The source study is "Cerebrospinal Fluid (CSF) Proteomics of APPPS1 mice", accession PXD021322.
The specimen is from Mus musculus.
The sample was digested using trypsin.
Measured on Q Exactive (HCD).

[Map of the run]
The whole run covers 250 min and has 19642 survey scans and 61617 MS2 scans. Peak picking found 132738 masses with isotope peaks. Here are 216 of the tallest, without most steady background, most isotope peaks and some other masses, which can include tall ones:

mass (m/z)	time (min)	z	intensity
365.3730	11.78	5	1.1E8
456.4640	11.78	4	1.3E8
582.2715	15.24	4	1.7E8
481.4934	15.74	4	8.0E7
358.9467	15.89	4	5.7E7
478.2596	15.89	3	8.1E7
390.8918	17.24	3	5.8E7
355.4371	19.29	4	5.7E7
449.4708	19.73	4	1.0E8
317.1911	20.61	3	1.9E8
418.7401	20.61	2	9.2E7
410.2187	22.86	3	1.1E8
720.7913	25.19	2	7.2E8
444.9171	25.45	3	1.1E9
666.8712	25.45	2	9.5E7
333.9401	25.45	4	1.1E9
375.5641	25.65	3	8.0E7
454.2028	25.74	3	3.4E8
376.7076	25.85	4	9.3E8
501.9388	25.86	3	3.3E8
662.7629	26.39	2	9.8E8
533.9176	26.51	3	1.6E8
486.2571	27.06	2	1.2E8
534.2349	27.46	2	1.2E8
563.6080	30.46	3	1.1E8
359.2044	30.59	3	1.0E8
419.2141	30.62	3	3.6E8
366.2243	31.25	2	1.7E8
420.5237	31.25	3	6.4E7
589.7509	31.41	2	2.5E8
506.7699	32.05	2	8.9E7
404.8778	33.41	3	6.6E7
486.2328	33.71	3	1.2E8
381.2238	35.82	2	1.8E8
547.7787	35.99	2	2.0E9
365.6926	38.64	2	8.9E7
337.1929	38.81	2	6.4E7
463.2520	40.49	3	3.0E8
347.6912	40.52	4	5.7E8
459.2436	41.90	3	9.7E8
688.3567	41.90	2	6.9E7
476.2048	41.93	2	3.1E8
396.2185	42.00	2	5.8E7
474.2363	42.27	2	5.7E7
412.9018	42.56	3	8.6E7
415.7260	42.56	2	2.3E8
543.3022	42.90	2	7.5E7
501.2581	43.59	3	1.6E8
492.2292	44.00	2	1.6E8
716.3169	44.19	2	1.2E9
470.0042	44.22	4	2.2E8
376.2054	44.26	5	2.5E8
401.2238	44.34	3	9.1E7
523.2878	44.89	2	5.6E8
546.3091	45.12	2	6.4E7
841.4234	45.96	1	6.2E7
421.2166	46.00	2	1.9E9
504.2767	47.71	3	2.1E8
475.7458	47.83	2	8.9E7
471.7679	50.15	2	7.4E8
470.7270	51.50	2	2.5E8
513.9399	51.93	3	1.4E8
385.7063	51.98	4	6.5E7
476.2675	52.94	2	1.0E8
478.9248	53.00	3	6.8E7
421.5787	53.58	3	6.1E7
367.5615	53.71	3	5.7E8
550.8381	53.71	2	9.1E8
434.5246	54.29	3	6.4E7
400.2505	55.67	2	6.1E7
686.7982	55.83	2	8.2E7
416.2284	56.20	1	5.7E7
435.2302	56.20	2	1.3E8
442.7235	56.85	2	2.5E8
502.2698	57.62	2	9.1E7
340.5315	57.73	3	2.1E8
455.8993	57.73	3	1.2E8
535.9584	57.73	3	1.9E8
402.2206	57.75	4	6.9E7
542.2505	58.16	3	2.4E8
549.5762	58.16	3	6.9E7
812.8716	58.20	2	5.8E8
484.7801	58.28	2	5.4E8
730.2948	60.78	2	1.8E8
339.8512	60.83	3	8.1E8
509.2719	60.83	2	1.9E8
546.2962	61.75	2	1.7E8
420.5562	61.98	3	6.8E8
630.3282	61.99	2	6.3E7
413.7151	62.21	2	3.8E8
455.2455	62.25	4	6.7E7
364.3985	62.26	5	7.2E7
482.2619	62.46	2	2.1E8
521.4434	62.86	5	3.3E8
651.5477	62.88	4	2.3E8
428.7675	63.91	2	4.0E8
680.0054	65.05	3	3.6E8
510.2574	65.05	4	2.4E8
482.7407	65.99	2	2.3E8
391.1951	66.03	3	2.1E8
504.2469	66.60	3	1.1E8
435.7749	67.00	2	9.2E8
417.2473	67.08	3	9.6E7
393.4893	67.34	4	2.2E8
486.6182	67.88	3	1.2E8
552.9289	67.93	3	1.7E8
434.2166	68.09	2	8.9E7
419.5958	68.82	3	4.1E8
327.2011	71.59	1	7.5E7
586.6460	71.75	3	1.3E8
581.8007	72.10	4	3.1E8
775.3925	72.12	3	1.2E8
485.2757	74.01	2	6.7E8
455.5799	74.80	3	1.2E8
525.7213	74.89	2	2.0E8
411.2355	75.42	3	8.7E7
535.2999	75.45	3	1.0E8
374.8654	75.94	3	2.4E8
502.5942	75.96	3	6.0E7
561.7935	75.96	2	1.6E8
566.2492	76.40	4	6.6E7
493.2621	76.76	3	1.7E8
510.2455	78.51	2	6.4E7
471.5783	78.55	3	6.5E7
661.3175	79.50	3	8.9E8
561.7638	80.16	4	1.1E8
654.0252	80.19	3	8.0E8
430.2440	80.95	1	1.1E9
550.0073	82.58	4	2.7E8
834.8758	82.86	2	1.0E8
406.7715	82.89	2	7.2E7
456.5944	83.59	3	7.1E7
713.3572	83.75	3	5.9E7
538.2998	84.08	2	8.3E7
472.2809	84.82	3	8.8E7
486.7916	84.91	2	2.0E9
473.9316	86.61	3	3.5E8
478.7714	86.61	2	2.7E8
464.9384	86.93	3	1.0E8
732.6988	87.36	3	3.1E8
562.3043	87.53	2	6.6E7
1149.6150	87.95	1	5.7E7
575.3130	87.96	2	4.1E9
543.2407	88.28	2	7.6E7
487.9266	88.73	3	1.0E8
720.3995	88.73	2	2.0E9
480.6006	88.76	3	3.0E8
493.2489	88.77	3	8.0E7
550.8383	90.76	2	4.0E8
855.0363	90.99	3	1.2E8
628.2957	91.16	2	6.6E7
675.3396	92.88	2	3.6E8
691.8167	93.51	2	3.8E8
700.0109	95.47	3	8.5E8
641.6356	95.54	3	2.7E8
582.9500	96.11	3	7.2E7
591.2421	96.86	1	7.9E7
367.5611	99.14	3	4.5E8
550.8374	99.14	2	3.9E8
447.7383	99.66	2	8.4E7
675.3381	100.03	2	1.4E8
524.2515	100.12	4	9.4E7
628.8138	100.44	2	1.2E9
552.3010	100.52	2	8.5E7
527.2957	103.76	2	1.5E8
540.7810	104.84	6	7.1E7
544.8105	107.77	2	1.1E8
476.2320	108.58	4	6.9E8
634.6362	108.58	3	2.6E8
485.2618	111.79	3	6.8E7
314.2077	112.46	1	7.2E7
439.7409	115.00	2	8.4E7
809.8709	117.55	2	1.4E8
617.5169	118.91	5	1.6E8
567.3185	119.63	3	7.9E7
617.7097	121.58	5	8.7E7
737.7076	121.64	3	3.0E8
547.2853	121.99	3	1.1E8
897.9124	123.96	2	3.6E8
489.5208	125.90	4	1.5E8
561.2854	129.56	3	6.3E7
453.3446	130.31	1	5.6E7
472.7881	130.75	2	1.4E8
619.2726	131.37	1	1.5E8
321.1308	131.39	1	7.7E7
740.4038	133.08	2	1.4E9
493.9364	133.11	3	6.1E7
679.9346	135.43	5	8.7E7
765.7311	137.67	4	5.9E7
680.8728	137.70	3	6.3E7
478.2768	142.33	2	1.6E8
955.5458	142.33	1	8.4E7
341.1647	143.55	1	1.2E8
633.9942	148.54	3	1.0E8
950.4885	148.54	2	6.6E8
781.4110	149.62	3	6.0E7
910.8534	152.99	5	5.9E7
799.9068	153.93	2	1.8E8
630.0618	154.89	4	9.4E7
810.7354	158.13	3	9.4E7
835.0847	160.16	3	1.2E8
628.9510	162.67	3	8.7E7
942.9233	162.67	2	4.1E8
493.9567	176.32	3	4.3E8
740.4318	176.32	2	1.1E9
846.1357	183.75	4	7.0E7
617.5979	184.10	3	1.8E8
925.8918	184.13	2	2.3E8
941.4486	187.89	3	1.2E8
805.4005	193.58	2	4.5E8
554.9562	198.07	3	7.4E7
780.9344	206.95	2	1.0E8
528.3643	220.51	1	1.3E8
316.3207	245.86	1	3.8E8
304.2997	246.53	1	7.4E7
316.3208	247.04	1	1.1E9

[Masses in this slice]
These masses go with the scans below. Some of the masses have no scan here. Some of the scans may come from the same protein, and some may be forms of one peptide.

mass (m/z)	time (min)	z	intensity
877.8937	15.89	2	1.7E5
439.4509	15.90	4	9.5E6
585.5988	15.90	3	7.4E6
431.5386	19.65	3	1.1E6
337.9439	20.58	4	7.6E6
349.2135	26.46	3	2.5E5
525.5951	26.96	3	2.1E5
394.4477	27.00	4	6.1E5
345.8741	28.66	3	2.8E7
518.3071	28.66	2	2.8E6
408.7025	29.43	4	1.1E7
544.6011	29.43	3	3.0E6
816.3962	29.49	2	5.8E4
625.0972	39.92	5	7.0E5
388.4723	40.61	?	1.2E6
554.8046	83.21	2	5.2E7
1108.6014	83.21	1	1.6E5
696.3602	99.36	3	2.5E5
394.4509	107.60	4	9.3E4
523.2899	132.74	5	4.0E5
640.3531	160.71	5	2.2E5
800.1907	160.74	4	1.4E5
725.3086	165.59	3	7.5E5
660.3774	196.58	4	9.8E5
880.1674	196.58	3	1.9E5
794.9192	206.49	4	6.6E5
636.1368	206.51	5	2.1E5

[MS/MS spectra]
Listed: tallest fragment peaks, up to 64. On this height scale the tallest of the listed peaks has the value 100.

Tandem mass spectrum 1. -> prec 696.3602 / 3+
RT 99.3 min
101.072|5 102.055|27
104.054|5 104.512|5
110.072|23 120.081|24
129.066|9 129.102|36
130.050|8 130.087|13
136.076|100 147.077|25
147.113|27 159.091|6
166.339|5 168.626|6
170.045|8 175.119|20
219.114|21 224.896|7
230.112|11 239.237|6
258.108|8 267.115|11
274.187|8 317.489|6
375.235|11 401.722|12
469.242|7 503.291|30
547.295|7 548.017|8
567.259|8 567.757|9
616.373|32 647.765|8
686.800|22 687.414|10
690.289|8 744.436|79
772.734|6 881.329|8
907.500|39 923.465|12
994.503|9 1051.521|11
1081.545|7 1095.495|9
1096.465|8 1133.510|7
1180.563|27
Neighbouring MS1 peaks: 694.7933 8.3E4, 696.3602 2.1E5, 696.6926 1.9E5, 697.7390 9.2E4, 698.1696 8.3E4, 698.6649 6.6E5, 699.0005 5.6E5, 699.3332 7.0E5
First choice: VLFHPNSGAAGEYGALQTVR (prob. 0.99)
Source protein: Arylsulfatase G (Arsg, Q3TYD4)
Matched peaks:
  175.119 y1
  274.187 y2
  375.235 y3
  503.291 y4
  616.373 y5
  687.414 y6
  744.436 y7
  907.500 y8
  547.295 y10++
  923.465 b9
  994.503 b10
  1051.521 b11
  1180.563 b12
  129.066 internal-GA
  230.112 internal-QT
  258.108 internal-AGE
  101.072 immonium Q
  102.055 immonium E
  110.072 immonium H
  120.081 immonium F
  136.076 immonium Y

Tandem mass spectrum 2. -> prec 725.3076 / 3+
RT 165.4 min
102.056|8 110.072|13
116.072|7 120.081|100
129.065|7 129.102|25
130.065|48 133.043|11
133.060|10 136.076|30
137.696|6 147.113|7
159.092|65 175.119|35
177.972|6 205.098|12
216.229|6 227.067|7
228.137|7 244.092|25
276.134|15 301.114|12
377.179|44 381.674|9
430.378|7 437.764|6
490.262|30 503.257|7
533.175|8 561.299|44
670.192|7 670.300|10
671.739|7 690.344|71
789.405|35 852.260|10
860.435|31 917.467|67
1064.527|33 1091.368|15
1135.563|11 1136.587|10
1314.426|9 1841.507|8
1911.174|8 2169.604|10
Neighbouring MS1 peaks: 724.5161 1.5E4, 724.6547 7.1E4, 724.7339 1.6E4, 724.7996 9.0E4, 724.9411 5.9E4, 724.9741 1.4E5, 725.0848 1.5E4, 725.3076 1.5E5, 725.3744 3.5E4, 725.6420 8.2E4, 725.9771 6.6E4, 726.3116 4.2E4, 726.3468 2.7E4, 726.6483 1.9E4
First choice: none found

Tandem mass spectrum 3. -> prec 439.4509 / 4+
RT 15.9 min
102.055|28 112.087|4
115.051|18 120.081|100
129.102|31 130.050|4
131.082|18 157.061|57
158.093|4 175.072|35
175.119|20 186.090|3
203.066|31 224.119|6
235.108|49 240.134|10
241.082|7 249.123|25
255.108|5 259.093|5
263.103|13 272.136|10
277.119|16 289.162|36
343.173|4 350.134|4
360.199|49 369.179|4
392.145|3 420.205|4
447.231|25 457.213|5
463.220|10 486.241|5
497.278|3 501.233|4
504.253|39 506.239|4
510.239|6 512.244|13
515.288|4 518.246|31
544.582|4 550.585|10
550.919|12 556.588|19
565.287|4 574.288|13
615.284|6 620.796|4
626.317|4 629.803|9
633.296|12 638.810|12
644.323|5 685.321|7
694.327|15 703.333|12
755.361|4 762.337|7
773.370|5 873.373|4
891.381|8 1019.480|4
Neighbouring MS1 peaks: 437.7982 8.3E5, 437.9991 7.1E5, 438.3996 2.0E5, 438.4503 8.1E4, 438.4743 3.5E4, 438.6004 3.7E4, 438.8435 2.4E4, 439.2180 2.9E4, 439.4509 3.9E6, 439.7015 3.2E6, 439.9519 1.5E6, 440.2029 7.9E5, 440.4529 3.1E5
First choice: SDFEEKKEEEGSANR (prob. 0.99)
Source protein: Chromogranin-A (Chga, P26339)
Matched peaks:
  175.119 y1
  289.162 y2
  360.199 y3
  447.231 y4
  224.119 y4++
  504.253 y5
  633.296 y6
  762.337 y7
  891.381 y8
  1019.480 y9
  510.239 y9++
  574.288 y10++
  638.810 y11++
  703.333 y12++
  518.246 y13+++
  556.588 y14+++
  203.066 b2
  350.134 b3
  158.093 y1-NH3
  272.136 y2-NH3
  343.173 y3-NH3
  486.241 y5-H2O
  615.284 y6-H2O
  873.373 y8-H2O
  501.233 y9-H2O++
  565.287 y10-H2O++
  629.803 y11-H2O++
  694.327 y12-H2O++
  175.072 a2
  235.108 internal-DF-CO
  241.082 internal-EE-H2O
  249.123 internal-FE-CO
  259.093 internal-EE
  263.103 internal-DF
  277.119 internal-FE
  392.145 internal-DFE
  102.055 immonium E
  112.087 immonium R-NH3
  120.081 immonium F

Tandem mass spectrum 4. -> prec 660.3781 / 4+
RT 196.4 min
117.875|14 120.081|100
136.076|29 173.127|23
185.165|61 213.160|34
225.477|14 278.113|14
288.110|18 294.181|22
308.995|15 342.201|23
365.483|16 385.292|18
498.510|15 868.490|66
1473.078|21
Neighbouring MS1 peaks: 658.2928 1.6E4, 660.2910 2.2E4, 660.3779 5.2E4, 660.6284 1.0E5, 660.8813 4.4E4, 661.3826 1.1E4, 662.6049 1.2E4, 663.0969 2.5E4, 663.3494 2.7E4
First choice: IVEAVKKLDQDTVFALANYILFK (prob. 0.60)
Source protein: Alpha-1-antitrypsin 1-4 (Serpina1d, Q00897) (or a close relative), if the peptide is right
Matched peaks:
  294.181 y2
  868.490 y7
  213.160 b2
  342.201 b3
  185.165 a2
  278.113 internal-NY
  120.081 immonium F
  136.076 immonium Y

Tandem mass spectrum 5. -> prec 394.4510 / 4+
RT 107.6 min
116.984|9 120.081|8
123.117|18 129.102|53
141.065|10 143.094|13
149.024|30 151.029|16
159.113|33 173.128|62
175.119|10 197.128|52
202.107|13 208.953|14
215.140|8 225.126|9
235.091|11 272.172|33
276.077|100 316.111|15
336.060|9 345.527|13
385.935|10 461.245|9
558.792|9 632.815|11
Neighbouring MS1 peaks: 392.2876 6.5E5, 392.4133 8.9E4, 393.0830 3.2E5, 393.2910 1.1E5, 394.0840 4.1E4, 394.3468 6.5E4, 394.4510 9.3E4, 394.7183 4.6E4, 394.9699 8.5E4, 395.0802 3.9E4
First choice: unidentified

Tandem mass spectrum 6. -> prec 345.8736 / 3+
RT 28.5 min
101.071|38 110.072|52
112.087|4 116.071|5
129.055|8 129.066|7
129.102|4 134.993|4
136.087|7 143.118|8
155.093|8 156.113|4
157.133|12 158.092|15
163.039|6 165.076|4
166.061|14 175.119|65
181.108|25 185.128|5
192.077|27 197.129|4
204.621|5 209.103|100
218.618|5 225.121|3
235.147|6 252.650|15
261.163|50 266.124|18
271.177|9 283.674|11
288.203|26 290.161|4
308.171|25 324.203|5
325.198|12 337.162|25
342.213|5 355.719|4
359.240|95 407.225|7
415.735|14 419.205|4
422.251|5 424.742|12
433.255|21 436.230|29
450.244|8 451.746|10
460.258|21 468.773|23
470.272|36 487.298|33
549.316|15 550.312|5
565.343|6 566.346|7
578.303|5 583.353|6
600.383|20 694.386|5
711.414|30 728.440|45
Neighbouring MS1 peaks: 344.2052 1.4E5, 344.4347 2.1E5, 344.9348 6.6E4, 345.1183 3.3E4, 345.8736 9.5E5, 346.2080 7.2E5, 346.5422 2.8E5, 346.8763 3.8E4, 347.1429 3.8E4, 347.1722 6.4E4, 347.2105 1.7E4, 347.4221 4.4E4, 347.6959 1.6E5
First choice: VAHQLQALR (prob. 0.99)
Source protein: Chromogranin-A (Chga, P26339)
Matched peaks:
  175.119 y1
  288.203 y2
  359.240 y3
  487.298 y4
  600.383 y5
  728.440 y6
  433.255 y7++
  468.773 y8++
  308.171 b3
  436.230 b4
  218.618 b4++
  549.316 b5
  158.092 y1-NH3
  271.177 y2-NH3
  342.213 y3-NH3
  470.272 y4-NH3
  583.353 y5-NH3
  711.414 y6-NH3
  424.742 y7-NH3++
  460.258 y8-NH3++
  290.161 b3-H2O
  419.205 b4-NH3
  143.118 a2
  157.133 internal-AL-CO
  181.108 internal-AH-CO
  185.128 internal-AL
  209.103 internal-AH
  266.124 internal-HQ
  337.162 internal-AHQ
  450.244 internal-AHQL
  101.071 immonium Q
  110.072 immonium H
  112.087 immonium R-NH3

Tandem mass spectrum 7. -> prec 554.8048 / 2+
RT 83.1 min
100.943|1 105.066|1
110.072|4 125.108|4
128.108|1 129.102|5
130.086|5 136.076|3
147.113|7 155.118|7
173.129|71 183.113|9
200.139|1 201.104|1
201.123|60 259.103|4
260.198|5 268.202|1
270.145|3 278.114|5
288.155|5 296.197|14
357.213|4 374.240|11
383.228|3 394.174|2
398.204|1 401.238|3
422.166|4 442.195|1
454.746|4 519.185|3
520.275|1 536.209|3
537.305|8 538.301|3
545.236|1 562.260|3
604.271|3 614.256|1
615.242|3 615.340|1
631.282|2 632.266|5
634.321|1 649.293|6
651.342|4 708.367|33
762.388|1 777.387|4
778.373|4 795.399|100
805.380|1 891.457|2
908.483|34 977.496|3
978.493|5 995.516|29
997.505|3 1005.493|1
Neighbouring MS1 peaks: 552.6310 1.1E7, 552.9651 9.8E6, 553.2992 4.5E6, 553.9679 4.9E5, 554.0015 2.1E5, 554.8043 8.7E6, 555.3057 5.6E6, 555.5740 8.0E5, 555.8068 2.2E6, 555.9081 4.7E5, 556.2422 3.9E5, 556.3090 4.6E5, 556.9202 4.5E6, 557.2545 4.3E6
First choice: LSISGNYNLK (prob. 0.99)
Source protein: Alpha-1-antitrypsin 1-4 (Serpina1d, Q00897)
Matched peaks:
  147.113 y1
  260.198 y2
  374.240 y3
  537.305 y4
  651.342 y5
  708.367 y6
  795.399 y7
  398.204 y7++
  908.483 y8
  454.746 y8++
  995.516 y9
  201.123 b2
  401.238 b4
  129.102 y1-H2O
  130.086 y1-NH3
  357.213 y3-NH3
  520.275 y4-NH3
  634.321 y5-NH3
  777.387 y7-H2O
  778.373 y7-NH3
  891.457 y8-NH3
  977.496 y9-H2O
  978.493 y9-NH3
  183.113 b2-H2O
  296.197 b3-H2O
  383.228 b4-H2O
  173.129 a2
  259.103 internal-SGN
  270.145 internal-SIS-H2O
  278.114 internal-NY
  288.155 internal-SIS
  422.166 internal-SGNY
  136.076 immonium Y

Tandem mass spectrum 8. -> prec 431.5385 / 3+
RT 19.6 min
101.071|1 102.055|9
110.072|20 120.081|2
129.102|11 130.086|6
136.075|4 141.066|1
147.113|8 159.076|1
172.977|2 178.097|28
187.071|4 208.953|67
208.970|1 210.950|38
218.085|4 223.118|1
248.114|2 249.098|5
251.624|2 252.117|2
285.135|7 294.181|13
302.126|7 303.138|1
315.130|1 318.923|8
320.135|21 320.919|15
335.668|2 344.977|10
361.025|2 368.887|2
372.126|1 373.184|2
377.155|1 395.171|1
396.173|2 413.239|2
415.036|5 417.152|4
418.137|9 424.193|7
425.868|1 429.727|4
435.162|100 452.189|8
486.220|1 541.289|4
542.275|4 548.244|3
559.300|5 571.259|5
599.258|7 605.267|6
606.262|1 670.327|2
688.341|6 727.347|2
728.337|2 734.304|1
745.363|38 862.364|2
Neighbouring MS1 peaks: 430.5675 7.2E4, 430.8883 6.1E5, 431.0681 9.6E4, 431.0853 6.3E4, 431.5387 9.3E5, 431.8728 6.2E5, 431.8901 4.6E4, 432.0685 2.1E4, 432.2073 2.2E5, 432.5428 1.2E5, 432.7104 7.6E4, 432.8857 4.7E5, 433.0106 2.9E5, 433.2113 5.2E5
First choice: unknown

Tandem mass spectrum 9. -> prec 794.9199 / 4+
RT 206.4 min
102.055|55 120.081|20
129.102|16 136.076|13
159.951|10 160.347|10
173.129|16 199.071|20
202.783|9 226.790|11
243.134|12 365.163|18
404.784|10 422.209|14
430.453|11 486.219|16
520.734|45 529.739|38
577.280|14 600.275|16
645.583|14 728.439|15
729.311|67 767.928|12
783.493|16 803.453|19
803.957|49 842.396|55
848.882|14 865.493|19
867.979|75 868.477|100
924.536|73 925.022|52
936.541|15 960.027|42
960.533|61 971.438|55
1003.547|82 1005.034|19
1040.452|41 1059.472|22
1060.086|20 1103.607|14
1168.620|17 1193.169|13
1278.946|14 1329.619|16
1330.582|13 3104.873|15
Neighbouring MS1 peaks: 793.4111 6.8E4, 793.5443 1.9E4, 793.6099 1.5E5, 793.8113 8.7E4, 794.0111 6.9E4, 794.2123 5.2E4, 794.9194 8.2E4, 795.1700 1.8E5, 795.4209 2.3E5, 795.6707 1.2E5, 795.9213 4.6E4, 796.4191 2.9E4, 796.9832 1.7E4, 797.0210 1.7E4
First choice: RAEDQELESLSAIEAELEKVAHQLQALR (prob. 0.99)
Source protein: Chromogranin-A (Chga, P26339)
Matched peaks:
  728.439 y6
  865.493 y7
  936.541 y8
  767.928 y13++
  803.453 y14++
  867.979 y15++
  960.027 y17++
  1003.547 y18++
  1060.086 y19++
  1103.607 y20++
  600.275 b5
  729.311 b6
  365.163 b6++
  842.396 b7
  971.438 b8
  486.219 b8++
  529.739 b9++
  1329.619 b12
  1040.452 b9-H2O
  520.734 b9-H2O++
  577.280 b10-H2O++
  243.134 internal-EL
  102.055 immonium E
  868.477 y15++ isotope
  960.533 y17++ isotope

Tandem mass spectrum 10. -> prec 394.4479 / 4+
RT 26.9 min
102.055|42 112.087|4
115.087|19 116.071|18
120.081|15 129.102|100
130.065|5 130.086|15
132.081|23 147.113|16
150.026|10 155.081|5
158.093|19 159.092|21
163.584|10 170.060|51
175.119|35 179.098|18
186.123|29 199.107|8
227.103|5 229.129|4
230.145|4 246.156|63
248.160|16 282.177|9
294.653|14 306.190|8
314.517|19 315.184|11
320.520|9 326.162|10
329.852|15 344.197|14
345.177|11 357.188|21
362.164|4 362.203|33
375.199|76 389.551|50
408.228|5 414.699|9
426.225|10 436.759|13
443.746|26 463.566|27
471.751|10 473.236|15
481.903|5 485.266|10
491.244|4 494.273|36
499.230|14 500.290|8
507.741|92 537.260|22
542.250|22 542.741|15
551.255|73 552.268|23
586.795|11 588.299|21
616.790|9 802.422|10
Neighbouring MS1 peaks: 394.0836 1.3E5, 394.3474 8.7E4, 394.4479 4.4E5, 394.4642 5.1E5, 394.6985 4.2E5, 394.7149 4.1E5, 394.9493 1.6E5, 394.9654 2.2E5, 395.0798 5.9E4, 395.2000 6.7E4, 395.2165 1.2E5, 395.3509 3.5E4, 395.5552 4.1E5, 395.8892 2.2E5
First choice: WRPSSREDSVEAR (prob. 0.99)
Source protein: Chromogranin-A (Chga, P26339)
Matched peaks:
  175.119 y1
  246.156 y2
  375.199 y3
  616.790 y11++
  463.566 y12+++
  507.741 b8++
  551.255 b9++
  158.093 y1-NH3
  229.129 y2-NH3
  357.188 y3-H2O
  179.098 y3-H2O++
  326.162 b2-NH3
  163.584 b2-NH3++
  499.230 b8-NH3++
  542.250 b9-H2O++
  542.741 b9-NH3++
  102.055 immonium E
  112.087 immonium R-NH3
  159.092 immonium W

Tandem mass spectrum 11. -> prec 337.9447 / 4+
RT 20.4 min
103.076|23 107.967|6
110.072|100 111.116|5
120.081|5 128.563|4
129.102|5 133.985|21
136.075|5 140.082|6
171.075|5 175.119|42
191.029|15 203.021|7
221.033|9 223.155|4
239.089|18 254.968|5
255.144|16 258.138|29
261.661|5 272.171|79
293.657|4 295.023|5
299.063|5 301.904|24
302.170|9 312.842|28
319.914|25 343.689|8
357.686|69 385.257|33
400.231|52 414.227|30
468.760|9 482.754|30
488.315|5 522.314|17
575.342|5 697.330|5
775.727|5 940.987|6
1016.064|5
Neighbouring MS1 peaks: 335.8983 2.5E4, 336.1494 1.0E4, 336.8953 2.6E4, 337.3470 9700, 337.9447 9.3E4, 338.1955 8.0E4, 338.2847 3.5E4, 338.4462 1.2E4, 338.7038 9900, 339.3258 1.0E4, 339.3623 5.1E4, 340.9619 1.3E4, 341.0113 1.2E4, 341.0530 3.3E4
First choice: RRSDAQIHIPR (prob. 0.99)
Source protein: Alpha-1-antitrypsin 1-4 (Serpina1d, Q00897)
Matched peaks:
  175.119 y1
  272.171 y2
  385.257 y3
  522.314 y4
  261.661 y4++
  258.138 b4++
  293.657 b5++
  357.686 b6++
  414.227 b7++
  482.754 b8++
  255.144 y2-NH3
  110.072 immonium H

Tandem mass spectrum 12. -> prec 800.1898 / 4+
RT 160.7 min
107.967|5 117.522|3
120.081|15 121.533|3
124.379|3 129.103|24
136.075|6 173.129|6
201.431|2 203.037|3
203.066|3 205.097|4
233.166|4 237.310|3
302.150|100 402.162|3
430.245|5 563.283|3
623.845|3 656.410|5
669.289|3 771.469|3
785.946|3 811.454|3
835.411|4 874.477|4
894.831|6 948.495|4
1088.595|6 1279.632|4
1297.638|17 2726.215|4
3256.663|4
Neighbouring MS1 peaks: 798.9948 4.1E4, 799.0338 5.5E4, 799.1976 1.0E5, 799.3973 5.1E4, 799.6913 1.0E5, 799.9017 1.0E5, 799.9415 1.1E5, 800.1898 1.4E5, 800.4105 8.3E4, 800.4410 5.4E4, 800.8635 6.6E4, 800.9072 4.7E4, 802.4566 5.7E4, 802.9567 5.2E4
First choice: SDAQIHIPRLSISGNYNLKTLMSPLGITR at M+2 (prob. 0.55)
Source protein: Alpha-1-antitrypsin 1-4 (Serpina1d, Q00897), if the peptide is right
Matched peaks:
  656.410 y6
  874.477 y8
  1088.595 y10
  203.066 b2
  402.162 b4
  136.075 immonium Y

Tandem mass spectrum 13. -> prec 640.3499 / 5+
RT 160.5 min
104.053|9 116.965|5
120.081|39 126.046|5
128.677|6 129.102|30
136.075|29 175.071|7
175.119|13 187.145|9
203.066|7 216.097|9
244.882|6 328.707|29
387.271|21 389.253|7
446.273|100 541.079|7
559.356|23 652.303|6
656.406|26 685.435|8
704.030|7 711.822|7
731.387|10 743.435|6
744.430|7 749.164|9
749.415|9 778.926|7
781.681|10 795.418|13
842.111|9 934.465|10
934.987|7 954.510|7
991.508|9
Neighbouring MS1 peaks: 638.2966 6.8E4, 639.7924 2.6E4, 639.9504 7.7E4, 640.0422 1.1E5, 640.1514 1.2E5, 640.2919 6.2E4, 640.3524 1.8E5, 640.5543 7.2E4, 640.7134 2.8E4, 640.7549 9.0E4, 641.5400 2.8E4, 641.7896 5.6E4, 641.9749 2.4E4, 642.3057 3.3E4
First choice: SDAQIHIPRLSISGNYN[+0.9840]LKTLMSPLGITR at M+1 (prob. 0.80) / SDAQIHIPRLSISGN[+0.9840]YNLKTLMSPLGITR at M+1 (prob. 0.05)
Source protein: Alpha-1-antitrypsin 1-4 (Serpina1d, Q00897)
Matched peaks (first sequence):
  175.119 y1
  389.253 y3
  446.273 y4
  559.356 y5
  656.406 y6
  328.707 y6++
  743.435 y7
  203.066 b2
  652.303 b6
  795.418 b15++
  934.465 b17++
  175.071 a2
  104.053 immonium M
  136.075 immonium Y

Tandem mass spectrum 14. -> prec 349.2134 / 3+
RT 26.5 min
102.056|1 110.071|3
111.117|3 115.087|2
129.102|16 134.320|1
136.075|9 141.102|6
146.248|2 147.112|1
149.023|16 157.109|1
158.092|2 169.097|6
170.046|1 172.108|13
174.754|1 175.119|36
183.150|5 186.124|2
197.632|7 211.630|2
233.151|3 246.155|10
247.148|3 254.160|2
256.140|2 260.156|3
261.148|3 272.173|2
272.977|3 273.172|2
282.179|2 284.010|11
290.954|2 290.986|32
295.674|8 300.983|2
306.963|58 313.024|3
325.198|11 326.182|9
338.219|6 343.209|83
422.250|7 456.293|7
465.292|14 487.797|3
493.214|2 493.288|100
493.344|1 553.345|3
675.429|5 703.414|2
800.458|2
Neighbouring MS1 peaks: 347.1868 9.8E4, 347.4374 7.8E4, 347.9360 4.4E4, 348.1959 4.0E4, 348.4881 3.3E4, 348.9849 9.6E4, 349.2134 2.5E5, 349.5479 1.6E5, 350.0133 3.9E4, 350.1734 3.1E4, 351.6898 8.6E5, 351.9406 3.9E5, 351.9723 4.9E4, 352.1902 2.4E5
First choice: APRPAPLPAR (prob. 0.99)
Source protein: Histocompatibility 2, Q region locus 4 (H2-Q4, Q8HWB2)
Matched peaks:
  175.119 y1
  246.155 y2
  343.209 y3
  172.108 y3++
  456.293 y4
  553.345 y5
  487.797 y9++
  169.097 b2
  325.198 b3
  422.250 b4
  211.630 b4++
  493.288 b5
  247.148 b5++
  295.674 b6++
  157.109 y1-H2O
  158.092 y1-NH3
  326.182 y3-NH3
  141.102 a2
  465.292 a5
  254.160 internal-PR
  282.179 internal-APL

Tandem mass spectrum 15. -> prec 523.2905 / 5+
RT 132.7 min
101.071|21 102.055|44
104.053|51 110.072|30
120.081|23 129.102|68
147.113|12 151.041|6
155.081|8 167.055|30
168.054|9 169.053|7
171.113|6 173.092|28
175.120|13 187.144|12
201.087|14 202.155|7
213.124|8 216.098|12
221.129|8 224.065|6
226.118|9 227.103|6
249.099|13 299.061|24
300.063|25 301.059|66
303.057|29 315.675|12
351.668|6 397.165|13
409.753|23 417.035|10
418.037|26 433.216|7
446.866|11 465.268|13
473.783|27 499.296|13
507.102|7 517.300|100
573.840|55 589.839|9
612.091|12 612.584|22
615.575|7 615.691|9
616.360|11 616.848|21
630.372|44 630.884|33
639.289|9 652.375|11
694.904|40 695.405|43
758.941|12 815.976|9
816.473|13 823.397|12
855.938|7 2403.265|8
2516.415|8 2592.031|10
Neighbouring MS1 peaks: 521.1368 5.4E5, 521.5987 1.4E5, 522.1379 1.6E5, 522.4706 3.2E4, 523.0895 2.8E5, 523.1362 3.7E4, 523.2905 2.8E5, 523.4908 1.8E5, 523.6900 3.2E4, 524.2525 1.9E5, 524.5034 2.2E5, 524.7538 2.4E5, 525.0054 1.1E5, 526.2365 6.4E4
First choice: MQHLEQTLNKELISQFLLNRR at M+1 (prob. 0.98)
Source protein: Alpha-1-antitrypsin 1-4 (Serpina1d, Q00897)
Matched peaks:
  175.120 y1
  409.753 y6++
  473.783 y7++
  517.300 y8++
  573.840 y9++
  630.372 y10++
  694.904 y11++
  758.941 y12++
  815.976 y13++
  615.691 y15+++
  397.165 b3
  639.289 b5
  465.268 y7-NH3++
  101.071 immonium Q
  102.055 immonium E
  104.053 immonium M
  110.072 immonium H
  120.081 immonium F
  695.405 y11++ isotope
  816.473 y13++ isotope

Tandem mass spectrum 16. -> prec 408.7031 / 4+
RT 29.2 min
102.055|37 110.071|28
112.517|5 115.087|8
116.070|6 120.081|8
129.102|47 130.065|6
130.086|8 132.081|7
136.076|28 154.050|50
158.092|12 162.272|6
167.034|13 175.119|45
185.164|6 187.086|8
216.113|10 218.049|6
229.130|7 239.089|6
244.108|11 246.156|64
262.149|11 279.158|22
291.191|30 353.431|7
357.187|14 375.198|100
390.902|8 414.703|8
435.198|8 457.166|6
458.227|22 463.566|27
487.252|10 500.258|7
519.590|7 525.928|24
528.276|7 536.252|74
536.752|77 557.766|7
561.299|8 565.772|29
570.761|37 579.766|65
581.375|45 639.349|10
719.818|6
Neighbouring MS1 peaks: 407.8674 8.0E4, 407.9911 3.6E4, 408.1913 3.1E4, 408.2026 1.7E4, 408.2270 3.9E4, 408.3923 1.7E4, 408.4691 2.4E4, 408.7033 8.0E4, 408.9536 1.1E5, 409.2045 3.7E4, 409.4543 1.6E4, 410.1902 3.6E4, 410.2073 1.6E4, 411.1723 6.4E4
Relative to scan 10, this peptide measures about 57.02 Da heavier. Shared peaks include scan 10's y1, y2, y3 and y12+++. Shifted by that mass, divided by the ion's charge: scan 10's b8++ to 536.252 (b9++ here), b9++ to 579.766 (b10++ here).
First choice: GWRPSSREDSVEAR (prob. 0.90)
Source protein: Chromogranin-A (Chga, P26339)
Matched peaks:
  175.119 y1
  246.156 y2
  375.198 y3
  561.299 y5
  463.566 y12+++
  244.108 b2
  536.252 b9++
  579.766 b10++
  158.092 y1-NH3
  229.130 y2-NH3
  357.187 y3-H2O
  570.761 b10-H2O++
  216.113 a2
  102.055 immonium E
  536.752 b9++ isotope

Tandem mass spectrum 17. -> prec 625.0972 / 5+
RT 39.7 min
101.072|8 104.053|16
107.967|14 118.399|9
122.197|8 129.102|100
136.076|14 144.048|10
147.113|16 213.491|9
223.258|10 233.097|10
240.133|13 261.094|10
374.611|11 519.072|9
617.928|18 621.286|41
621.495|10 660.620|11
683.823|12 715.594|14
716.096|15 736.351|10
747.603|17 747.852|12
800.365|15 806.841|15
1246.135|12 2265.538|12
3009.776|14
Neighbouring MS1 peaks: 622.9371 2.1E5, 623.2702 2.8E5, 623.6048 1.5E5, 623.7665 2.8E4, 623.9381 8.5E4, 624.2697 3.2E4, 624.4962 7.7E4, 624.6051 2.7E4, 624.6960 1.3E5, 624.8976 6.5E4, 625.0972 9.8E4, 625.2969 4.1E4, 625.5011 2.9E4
First choice: unknown

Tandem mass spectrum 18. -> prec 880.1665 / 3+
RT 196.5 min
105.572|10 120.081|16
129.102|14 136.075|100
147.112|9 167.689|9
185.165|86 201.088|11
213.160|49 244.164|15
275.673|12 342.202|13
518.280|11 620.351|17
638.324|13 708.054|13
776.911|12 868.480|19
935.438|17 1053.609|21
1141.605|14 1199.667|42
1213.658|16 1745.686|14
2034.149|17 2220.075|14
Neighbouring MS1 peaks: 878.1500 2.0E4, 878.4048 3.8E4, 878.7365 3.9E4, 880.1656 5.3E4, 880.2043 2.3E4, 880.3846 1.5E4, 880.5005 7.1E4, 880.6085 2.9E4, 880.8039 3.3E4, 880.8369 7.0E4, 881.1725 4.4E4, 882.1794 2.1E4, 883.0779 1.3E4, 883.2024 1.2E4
First choice: IVEAVKKLDQDTVFALANYILFK (prob. 0.90)
Source protein: Alpha-1-antitrypsin 1-4 (Serpina1d, Q00897) (or a close relative)
Matched peaks:
  147.112 y1
  868.480 y7
  1199.667 y10
  1213.658 y21++
  213.160 b2
  342.202 b3
  620.351 b11++
  129.102 y1-H2O
  185.165 a2
  201.088 internal-EA
  120.081 immonium F
  136.075 immonium Y

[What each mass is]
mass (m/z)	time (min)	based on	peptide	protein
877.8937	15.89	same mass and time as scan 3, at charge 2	SDFEEKKEEEGSANR	Chga
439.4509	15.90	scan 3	SDFEEKKEEEGSANR	Chga
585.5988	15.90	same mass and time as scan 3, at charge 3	SDFEEKKEEEGSANR	Chga
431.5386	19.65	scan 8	unassigned	-
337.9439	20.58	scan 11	RRSDAQIHIPR	Serpina1d
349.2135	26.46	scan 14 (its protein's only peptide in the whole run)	APRPAPLPAR	H2-Q4 (rests on one peptide)
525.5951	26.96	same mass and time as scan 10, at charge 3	WRPSSREDSVEAR	Chga
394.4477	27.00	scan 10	WRPSSREDSVEAR	Chga
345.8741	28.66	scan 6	VAHQLQALR	Chga
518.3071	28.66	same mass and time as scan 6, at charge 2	VAHQLQALR	Chga
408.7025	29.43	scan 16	GWRPSSREDSVEAR	Chga
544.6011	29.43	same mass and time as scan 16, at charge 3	GWRPSSREDSVEAR	Chga
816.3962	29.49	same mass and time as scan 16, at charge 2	GWRPSSREDSVEAR	Chga
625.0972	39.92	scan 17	unassigned	-
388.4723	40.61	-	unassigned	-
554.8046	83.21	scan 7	LSISGNYNLK	Serpina1d
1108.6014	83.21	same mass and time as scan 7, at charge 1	LSISGNYNLK	Serpina1d
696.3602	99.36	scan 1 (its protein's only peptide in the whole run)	VLFHPNSGAAGEYGALQTVR	Arsg (rests on one peptide)
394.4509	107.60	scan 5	unassigned	-
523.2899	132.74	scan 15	MQHLEQTLNKELISQFLLNRR at M+1	Serpina1d
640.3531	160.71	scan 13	SDAQIHIPRLSISGNYN[+0.9840]LKTLMSPLGITR at M+1 (uncertain)	Serpina1d
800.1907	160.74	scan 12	SDAQIHIPRLSISGNYNLKTLMSPLGITR at M+2 (uncertain)	Serpina1d, if the peptide is right
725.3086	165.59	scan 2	unassigned	-
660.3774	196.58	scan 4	IVEAVKKLDQDTVFALANYILFK (uncertain)	Serpina1d (or a close relative), if the peptide is right
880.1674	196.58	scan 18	IVEAVKKLDQDTVFALANYILFK	Serpina1d (or a close relative)
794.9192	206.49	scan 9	RAEDQELESLSAIEAELEKVAHQLQALR	Chga
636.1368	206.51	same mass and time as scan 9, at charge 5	RAEDQELESLSAIEAELEKVAHQLQALR	Chga

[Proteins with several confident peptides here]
- Scans 3, 6, 9, 10 and 16: 5 peptides of Chromogranin-A (Chga, P26339). These scans cover residues 405-461 of its 463 residues.
- Scans 7, 11, 13, 15 and 18: 5 peptides of Alpha-1-antitrypsin 1-4 (Serpina1d, Q00897). These scans cover residues 187-209 and 278-328 of its 413 residues. 1 of the peptides could also come from a close relative. Scans 4 and 12 may belong here too.